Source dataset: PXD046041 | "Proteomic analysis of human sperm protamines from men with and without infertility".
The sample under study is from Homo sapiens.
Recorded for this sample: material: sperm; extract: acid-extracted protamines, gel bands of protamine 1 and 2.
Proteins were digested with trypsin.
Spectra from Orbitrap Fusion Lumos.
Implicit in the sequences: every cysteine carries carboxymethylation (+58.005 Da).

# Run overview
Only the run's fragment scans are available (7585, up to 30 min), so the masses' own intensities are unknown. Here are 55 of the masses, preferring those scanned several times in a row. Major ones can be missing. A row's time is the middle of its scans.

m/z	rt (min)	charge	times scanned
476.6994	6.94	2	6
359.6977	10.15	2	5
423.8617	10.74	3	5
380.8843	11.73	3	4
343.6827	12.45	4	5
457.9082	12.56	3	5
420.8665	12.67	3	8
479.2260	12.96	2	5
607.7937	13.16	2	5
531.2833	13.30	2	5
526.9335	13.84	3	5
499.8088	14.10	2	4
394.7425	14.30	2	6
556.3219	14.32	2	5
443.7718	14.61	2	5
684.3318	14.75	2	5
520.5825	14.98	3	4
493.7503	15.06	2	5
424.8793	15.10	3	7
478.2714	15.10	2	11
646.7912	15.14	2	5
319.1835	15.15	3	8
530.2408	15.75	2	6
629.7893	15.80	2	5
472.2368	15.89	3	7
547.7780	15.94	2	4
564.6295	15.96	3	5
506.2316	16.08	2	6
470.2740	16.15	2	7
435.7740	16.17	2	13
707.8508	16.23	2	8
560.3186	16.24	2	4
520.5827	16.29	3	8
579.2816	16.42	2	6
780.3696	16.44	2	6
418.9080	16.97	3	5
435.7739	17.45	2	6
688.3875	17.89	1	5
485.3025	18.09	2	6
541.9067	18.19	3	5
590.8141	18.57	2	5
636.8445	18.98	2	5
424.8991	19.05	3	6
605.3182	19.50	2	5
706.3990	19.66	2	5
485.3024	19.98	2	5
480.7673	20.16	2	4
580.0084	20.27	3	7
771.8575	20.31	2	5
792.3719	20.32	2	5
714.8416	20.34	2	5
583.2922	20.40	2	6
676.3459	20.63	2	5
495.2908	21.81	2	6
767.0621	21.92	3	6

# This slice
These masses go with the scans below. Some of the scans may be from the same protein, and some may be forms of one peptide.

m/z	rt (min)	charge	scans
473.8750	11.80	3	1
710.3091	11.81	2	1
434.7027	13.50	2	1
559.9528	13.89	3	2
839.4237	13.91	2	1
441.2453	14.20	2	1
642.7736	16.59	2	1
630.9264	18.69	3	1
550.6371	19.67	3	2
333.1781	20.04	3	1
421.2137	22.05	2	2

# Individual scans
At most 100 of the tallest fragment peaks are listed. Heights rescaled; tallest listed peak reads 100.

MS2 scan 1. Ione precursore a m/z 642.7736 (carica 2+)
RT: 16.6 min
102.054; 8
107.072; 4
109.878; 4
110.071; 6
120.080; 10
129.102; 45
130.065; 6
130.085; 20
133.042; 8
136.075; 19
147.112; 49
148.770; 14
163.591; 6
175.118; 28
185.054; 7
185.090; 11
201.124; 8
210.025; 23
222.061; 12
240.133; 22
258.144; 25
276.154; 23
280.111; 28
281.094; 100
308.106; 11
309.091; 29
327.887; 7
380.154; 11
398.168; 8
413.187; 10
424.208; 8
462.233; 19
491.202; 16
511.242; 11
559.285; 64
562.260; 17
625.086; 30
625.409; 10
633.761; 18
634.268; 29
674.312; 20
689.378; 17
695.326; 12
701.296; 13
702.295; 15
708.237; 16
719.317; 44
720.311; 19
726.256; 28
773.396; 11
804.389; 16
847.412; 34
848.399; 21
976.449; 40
Marked peaks: no assignments
Top hit: unassigned

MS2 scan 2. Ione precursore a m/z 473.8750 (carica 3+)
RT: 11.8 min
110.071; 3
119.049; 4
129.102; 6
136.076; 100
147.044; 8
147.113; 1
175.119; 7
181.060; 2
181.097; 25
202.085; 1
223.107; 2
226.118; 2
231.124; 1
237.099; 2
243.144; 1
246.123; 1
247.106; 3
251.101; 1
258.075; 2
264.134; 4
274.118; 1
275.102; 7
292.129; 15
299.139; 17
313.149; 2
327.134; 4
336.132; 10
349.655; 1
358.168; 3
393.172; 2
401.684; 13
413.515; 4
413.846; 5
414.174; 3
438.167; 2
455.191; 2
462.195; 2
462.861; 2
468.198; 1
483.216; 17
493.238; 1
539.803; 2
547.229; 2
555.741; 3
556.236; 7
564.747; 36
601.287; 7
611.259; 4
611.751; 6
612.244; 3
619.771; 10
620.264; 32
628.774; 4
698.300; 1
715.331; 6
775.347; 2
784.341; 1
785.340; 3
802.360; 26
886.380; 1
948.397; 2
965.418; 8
Marked peaks: 175.119 is y1, 336.132 is y2, 237.099 is y3(2+), 601.287 is y4, 715.331 is y5, 358.168 is y5(2+), 802.360 is y6, 401.684 is y6(2+), 965.418 is y7, 483.216 is y7(2+), 564.747 is y8(2+), 628.774 is y9(2+), 292.129 is b2, 455.191 is b3, 698.300 is y5-17, 349.655 is y5-17(2+), 785.340 is y6-17, 393.172 is y6-17(2+), 948.397 is y7-17, 555.741 is y8-18(2+), 556.236 is y8-17(2+), 619.771 is y9-18(2+), 620.264 is y9-17(2+), 274.118 is b2-18, 275.102 is b2-17, 438.167 is b3-17, 264.134 is a2, 468.198 is p-17(3+), 223.107 is YS-28 internal, 243.144 is NK internal, 251.101 is YS internal, 299.139 is YY-28 internal, 327.134 is YY internal, 493.238 is YSNK internal, 110.071 is imm. H, 136.076 is imm. Y
Top hit: YQYYSNKHCR [0.99]
From: Phospholipase A2, membrane associated (PLA2G2A, P14555)

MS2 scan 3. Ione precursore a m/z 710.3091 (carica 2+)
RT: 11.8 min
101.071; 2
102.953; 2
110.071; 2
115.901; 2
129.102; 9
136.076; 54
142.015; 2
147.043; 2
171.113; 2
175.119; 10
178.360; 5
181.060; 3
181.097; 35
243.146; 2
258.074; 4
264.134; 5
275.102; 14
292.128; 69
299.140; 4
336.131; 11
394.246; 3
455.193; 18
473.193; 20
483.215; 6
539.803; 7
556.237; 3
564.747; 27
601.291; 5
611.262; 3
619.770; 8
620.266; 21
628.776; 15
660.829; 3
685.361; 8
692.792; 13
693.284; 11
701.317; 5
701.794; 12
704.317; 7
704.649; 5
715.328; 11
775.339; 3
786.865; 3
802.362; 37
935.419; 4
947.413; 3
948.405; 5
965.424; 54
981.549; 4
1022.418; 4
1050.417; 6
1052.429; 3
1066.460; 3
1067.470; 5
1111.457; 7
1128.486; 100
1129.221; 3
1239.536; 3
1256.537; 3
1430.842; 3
The same neutral mass as scan 2, at another charge and at about the same time. The peaks in common include that scan's y2, y4, y5, y6, y7, y7(2+), y8(2+) and y9(2+).
Marked peaks: 175.119 is y1, 336.131 is y2, 473.193 is y3, 601.291 is y4, 715.328 is y5, 802.362 is y6, 965.424 is y7, 483.215 is y7(2+), 1128.486 is y8, 564.747 is y8(2+), 1256.537 is y9, 628.776 is y9(2+), 292.128 is b2, 455.193 is b3, 947.413 is b7, 948.405 is y7-17, 1111.457 is y8-17, 556.237 is y8-17(2+), 619.770 is y9-18(2+), 620.266 is y9-17(2+), 275.102 is b2-17, 1066.460 is b8-18, 264.134 is a2, 701.794 is p-17(2+), 243.146 is NK internal, 101.071 is imm. Q, 110.071 is imm. H, 136.076 is imm. Y
Top hit: YQYYSNKHCR [0.99]
From: Phospholipase A2, membrane associated (PLA2G2A, P14555)

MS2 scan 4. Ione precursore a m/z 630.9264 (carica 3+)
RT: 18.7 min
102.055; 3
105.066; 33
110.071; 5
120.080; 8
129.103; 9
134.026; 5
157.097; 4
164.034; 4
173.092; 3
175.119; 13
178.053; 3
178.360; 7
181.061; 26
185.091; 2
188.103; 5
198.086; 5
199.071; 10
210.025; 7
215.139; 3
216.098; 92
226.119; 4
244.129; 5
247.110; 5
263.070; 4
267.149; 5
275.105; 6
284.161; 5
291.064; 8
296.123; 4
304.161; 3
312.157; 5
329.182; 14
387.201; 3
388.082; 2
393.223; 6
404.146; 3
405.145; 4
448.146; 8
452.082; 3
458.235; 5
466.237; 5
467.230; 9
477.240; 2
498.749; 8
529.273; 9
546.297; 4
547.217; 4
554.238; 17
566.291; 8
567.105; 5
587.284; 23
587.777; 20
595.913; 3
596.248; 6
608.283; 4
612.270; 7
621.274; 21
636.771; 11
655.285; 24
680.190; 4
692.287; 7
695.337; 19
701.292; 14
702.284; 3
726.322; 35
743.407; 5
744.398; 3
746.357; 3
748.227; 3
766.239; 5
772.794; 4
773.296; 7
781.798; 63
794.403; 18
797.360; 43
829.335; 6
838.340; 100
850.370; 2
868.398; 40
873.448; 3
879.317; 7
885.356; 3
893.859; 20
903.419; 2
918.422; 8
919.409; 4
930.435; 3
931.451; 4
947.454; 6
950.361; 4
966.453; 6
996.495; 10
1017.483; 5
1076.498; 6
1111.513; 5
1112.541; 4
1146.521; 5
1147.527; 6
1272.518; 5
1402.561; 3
Marked peaks: 175.119 is y1, 393.223 is y3, 554.238 is y4, 655.285 is y5, 726.322 is y6, 797.360 is y7, 868.398 is y8, 996.495 is y9, 498.749 is y9(2+), 1111.513 is y10, 636.771 is y11(2+), 701.292 is y12(2+), 781.798 is y13(2+), 838.340 is y14(2+), 216.098 is b2, 329.182 is b3, 692.287 is y12-18(2+), 772.794 is y13-18(2+), 829.335 is y14-18(2+), 893.859 is y15-17(2+), 198.086 is b2-18, 199.071 is b2-17, 312.157 is b3-17, 188.103 is a2, 173.092 is AT internal, 244.129 is DK internal, 247.110 is LC-28 internal, 263.070 is TC internal, 275.105 is LC internal, 291.064 is CE internal, 404.146 is LCE internal, 405.145 is CDK internal, 567.105 is CECD internal, 102.055 is imm. E, 120.080 is imm. F, 773.296 is y13-18(2+) isotope
Top hit: SQLCECDKAAATCFAR [0.99]
From: Phospholipase A2, membrane associated (PLA2G2A, P14555)

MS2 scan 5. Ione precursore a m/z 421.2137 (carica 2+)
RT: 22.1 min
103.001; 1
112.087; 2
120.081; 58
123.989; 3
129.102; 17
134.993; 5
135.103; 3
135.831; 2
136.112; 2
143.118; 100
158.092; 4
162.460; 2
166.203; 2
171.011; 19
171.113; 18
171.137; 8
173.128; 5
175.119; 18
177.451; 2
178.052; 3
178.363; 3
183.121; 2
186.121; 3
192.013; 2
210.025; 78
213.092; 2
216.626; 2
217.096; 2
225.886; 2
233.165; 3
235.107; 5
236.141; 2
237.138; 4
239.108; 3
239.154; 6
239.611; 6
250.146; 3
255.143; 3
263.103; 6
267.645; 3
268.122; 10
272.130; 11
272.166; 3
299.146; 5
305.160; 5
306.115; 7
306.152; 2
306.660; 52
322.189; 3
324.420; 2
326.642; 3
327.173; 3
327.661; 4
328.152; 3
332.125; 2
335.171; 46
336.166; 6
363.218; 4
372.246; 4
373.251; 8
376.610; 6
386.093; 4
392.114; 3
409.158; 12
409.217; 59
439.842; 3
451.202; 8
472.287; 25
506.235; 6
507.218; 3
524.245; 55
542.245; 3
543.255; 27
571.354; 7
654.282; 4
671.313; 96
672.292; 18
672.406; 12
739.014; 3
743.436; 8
Marked peaks: 175.119 is y1, 322.189 is y2, 409.217 is y3, 524.245 is y4, 671.313 is y5, 336.166 is y5(2+), 171.113 is b2, 158.092 is y1-17, 305.160 is y2-17, 506.235 is y4-18, 507.218 is y4-17, 654.282 is y5-17, 143.118 is a2, 217.096 is SF-18 internal, 235.107 is SF internal, 263.103 is FD internal, 112.087 is imm. R-17, 120.081 is imm. F
Top hit: GLFDSFR [0.99]
From: Biorientation of chromosomes in cell division protein 1-like 2 (BOD1L2, Q8IYS8) (or a close relative)

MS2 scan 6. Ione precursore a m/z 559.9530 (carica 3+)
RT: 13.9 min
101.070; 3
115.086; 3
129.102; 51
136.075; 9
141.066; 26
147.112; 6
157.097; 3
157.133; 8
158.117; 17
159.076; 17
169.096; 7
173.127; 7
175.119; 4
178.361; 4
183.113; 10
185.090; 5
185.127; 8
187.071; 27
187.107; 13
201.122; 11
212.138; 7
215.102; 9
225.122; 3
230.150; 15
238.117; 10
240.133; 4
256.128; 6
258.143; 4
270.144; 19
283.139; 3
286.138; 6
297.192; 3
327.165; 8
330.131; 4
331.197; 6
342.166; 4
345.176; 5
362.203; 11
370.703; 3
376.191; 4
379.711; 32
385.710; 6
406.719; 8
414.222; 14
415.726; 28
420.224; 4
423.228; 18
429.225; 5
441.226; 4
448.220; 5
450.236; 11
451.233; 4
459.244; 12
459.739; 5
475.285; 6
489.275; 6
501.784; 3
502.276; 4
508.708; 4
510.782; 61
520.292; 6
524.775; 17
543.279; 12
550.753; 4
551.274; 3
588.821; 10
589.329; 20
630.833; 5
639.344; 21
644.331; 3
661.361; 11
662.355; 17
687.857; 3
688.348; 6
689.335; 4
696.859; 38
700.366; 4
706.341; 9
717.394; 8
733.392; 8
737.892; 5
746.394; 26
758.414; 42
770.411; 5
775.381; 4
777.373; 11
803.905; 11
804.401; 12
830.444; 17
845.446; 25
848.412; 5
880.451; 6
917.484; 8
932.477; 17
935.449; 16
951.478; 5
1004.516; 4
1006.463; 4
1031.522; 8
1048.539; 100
Marked peaks: 147.112 is y1, 362.203 is y3, 475.285 is y4, 589.329 is y5, 717.394 is y6, 880.451 is y7, 951.478 is y8, 1048.539 is y9, 524.775 is y9(2+), 588.821 is y10(2+), 639.344 is y11(2+), 696.859 is y12(2+), 746.394 is y13(2+), 803.905 is y14(2+), 187.071 is b2, 286.138 is b3, 129.102 is y1-18, 345.176 is y3-17, 700.366 is y6-17, 1031.522 is y9-17, 630.833 is y11-17(2+), 687.857 is y12-18(2+), 688.348 is y12-17(2+), 159.076 is a2, 258.143 is a3, 297.192 is KPA internal, 330.131 is DVD internal, 101.070 is imm. Q, 136.075 is imm. Y, 804.401 is y14(2+) isotope
Top hit: ADVDTKPAYQNLSQK [0.99]
From: Biorientation of chromosomes in cell division protein 1-like 2 (BOD1L2, Q8IYS8)

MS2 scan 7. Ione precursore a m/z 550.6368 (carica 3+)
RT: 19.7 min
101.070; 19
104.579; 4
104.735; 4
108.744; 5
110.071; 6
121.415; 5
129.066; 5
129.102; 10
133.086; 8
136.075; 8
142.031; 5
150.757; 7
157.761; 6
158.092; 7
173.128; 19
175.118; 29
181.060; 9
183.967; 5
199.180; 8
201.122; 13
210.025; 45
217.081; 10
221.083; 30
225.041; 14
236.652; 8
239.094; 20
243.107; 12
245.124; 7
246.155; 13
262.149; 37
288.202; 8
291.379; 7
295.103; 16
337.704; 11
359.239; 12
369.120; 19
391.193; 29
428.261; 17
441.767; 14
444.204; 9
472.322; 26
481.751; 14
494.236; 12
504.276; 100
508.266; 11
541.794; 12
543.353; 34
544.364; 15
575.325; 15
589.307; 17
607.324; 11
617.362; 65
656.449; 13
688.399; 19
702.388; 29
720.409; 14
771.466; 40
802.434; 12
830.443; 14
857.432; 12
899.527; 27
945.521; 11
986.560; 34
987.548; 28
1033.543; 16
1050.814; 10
Marked peaks: 175.118 is y1, 262.149 is y2, 391.193 is y3, 504.276 is y4, 617.362 is y5, 688.399 is y6, 802.434 is y7, 494.236 is b4, 607.324 is b5, 720.409 is b6, 481.751 is b8(2+), 1033.543 is b9, 158.092 is y1-17, 245.124 is y2-17, 589.307 is b5-18, 702.388 is b6-18, 830.443 is b7-18, 508.266 is b9-18(2+), 101.070 is imm. Q, 110.071 is imm. H
Top hit: EQVHLIQNAIIESR [0.99]
From: Izumo sperm-egg fusion protein 4 (IZUMO4, Q1ZYL8)

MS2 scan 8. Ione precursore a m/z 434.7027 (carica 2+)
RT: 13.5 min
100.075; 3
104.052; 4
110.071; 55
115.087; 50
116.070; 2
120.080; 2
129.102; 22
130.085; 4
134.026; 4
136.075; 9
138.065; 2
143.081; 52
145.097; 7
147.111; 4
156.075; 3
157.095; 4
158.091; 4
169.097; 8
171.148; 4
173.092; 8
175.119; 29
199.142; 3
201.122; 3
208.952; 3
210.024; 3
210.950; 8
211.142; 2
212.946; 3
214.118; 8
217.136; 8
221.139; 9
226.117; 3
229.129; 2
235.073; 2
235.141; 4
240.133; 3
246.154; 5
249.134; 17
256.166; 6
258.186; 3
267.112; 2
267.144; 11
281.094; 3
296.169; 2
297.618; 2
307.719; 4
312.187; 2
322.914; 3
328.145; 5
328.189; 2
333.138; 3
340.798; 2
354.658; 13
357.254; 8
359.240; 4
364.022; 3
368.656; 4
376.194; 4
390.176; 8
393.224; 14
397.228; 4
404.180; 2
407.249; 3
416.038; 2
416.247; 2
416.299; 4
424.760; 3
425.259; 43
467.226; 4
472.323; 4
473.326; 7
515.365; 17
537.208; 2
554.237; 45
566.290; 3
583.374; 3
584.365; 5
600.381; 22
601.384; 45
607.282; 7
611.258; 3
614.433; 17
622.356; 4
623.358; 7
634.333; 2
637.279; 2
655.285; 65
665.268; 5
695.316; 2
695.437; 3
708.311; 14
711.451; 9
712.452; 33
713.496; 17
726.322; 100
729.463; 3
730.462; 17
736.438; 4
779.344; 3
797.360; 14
Against scan 4, the neutral mass is about 1022.37 Da lighter. Shared peaks include scan 4's y1, y3, y4, y5, y6 and y7.
Marked peaks: 175.119 is y1, 246.154 is y2, 393.224 is y3, 554.237 is y4, 655.285 is y5, 328.145 is y5(2+), 726.322 is y6, 797.360 is y7, 143.081 is b2, 214.118 is b3, 158.091 is y1-17, 229.129 is y2-17, 376.194 is y3-17, 537.208 is y4-17, 637.279 is y5-18, 708.311 is y6-18, 354.658 is y6-18(2+), 779.344 is y7-18, 390.176 is y7-18(2+), 115.087 is a2, 145.097 is AT-28 internal, 173.092 is AT internal, 120.080 is imm. F
Top hit: AAATCFAR [0.99]
From: Phospholipase A2, membrane associated (PLA2G2A, P14555)

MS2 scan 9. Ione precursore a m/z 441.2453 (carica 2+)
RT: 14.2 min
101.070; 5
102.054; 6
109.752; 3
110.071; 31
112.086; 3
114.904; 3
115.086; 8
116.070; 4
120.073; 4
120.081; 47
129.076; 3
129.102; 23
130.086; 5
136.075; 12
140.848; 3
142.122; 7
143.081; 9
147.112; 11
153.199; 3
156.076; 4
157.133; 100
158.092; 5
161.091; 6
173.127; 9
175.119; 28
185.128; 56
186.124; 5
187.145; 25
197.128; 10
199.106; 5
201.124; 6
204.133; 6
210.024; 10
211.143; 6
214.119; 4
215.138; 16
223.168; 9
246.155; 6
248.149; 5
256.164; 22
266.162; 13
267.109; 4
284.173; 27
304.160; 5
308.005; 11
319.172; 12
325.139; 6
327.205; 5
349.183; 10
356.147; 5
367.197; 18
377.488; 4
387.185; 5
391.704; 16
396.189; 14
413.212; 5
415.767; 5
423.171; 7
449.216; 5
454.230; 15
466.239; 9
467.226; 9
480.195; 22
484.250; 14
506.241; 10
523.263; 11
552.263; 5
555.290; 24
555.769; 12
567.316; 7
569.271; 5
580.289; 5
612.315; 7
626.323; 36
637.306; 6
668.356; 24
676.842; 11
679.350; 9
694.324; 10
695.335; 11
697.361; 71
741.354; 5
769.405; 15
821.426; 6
Marked peaks: 147.112 is y1, 284.173 is y2, 413.212 is y3, 484.250 is y4, 555.290 is y5, 626.323 is y6, 697.361 is y7, 349.183 is y7(2+), 185.128 is b2, 256.164 is b3, 327.205 is b4, 129.102 is y1-18, 130.086 is y1-17, 266.162 is y2-18, 396.189 is y3-17, 466.239 is y4-18, 467.226 is y4-17, 679.350 is y7-18, 157.133 is a2, 115.086 is AA-28 internal, 143.081 is AA internal, 214.119 is AAA internal, 267.109 is EH internal, 102.054 is imm. E, 110.071 is imm. H
Top hit: ALAAAAEHK [0.99]
From: Sperm equatorial segment protein 1 (SPESP1, Q6UW49)

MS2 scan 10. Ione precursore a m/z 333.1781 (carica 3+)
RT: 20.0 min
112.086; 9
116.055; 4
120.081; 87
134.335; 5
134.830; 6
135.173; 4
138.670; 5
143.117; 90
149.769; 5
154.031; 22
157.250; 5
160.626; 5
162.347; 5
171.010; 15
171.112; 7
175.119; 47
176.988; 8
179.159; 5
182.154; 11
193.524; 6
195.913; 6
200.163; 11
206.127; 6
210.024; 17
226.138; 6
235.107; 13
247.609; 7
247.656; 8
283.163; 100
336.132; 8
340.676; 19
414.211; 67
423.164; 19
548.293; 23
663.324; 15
Against scan 5, the neutral mass is about 156.10 Da heavier. Recurring here: that scan's b2 and y1. Shifted by that mass, divided by the ion's charge: that scan's y5(2+) to 414.211 (y6(2+) here).
Marked peaks: 175.119 is y1, 283.163 is y4(2+), 340.676 is y5(2+), 414.211 is y6(2+), 171.112 is b2, 548.293 is y4-17, 663.324 is y5-17, 143.117 is a2, 235.107 is SF internal, 112.086 is imm. R-17, 120.081 is imm. F
Top hit: GLFDSFRR [0.95]
From: Biorientation of chromosomes in cell division protein 1-like 2 (BOD1L2, Q8IYS8) (or a close relative)

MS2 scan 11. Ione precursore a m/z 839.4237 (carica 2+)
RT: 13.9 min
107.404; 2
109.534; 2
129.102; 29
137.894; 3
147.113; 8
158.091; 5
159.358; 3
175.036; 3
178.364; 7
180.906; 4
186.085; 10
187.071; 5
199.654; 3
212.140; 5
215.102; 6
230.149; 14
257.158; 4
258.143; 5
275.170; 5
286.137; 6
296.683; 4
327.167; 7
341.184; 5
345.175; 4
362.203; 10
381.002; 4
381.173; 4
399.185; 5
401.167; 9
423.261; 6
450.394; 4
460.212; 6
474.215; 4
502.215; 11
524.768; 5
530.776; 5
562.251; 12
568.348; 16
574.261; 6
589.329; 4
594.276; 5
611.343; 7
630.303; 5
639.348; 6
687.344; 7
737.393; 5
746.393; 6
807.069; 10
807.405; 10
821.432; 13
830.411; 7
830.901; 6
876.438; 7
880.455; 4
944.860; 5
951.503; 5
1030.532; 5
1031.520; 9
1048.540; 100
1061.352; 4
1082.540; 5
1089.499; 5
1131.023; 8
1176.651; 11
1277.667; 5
The same neutral mass as scan 6, in a different charge state and at about the same time. The peaks in common include that scan's y1, y3, y5, y7, y9, y9(2+), y11(2+) and y13(2+).
Marked peaks: 147.113 is y1, 275.170 is y2, 362.203 is y3, 589.329 is y5, 880.455 is y7, 951.503 is y8, 1048.540 is y9, 524.768 is y9(2+), 1176.651 is y10, 1277.667 is y11, 639.348 is y11(2+), 746.393 is y13(2+), 187.071 is b2, 286.137 is b3, 401.167 is b4, 502.215 is b5, 630.303 is b6, 129.102 is y1-18, 257.158 is y2-18, 345.175 is y3-17, 1030.532 is y9-18, 1031.520 is y9-17, 737.393 is y13-18(2+), 258.143 is a3, 474.215 is a5, 830.411 is p-18(2+), 830.901 is p-17(2+), 212.140 is TK-18 internal, 215.102 is DV internal, 230.149 is TK internal, 574.261 is PAYQN internal, 687.344 is PAYQNL internal
Top hit: ADVDTKPAYQNLSQK [0.99]
From: Biorientation of chromosomes in cell division protein 1-like 2 (BOD1L2, Q8IYS8)

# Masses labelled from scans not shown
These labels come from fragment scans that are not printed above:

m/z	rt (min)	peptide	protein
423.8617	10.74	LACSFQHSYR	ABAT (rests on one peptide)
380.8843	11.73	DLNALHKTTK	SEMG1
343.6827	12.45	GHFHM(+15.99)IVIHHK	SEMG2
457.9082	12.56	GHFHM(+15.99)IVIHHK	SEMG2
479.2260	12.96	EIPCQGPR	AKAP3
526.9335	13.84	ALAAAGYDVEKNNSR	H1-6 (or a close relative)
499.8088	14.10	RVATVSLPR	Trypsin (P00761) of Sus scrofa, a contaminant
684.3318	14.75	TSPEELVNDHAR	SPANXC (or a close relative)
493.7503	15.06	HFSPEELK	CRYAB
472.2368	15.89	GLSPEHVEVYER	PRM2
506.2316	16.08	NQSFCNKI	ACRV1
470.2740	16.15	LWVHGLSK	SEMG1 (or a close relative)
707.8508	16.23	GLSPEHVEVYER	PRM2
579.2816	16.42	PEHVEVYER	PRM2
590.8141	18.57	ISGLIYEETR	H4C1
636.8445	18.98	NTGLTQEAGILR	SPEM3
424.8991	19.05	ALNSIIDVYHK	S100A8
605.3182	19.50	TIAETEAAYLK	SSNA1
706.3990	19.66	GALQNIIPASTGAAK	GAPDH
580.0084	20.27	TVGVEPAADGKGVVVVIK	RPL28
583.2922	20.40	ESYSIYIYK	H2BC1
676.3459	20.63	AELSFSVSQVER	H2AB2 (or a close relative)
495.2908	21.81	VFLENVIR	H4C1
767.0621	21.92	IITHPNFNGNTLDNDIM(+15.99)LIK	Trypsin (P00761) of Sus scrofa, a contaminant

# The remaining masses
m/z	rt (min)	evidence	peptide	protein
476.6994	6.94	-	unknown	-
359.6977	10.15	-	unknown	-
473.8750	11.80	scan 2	YQYYSNKHCR	PLA2G2A
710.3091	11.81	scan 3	YQYYSNKHCR	PLA2G2A
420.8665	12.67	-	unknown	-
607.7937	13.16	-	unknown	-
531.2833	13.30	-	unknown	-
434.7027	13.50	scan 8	AAATCFAR	PLA2G2A
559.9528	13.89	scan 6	ADVDTKPAYQNLSQK	BOD1L2
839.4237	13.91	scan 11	ADVDTKPAYQNLSQK	BOD1L2
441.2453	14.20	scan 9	ALAAAAEHK	SPESP1
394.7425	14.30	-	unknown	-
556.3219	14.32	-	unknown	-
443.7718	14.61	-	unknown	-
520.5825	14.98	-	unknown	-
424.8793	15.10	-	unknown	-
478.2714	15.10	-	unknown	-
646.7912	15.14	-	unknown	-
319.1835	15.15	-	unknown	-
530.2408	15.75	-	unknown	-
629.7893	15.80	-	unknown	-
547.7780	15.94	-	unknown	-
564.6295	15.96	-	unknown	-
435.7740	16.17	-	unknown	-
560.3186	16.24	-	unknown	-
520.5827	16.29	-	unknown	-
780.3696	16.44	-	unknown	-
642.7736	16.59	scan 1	unknown	-
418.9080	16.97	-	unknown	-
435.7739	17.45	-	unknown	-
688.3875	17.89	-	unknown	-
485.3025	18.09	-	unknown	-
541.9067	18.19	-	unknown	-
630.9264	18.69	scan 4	SQLCECDKAAATCFAR	PLA2G2A
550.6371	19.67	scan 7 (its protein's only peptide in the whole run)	EQVHLIQNAIIESR	IZUMO4 (rests on one peptide)
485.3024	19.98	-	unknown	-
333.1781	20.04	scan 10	GLFDSFRR	BOD1L2 (or a close relative)
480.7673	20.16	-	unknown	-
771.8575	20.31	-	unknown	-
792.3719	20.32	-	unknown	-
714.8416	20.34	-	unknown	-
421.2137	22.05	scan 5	GLFDSFR	BOD1L2 (or a close relative)

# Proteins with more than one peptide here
- Scans 2, 3, 4 and 8: 3 peptides of Phospholipase A2, membrane associated (PLA2G2A, P14555). These scans cover residues 105-120 and 129-138 of its 144 residues.
- Scans 5, 6, 10 and 11: 3 peptides of Biorientation of chromosomes in cell division protein 1-like 2 (BOD1L2, Q8IYS8). These scans cover residues 50-57 and 61-75 of its 172 residues. 2 of the peptides could also come from a close relative.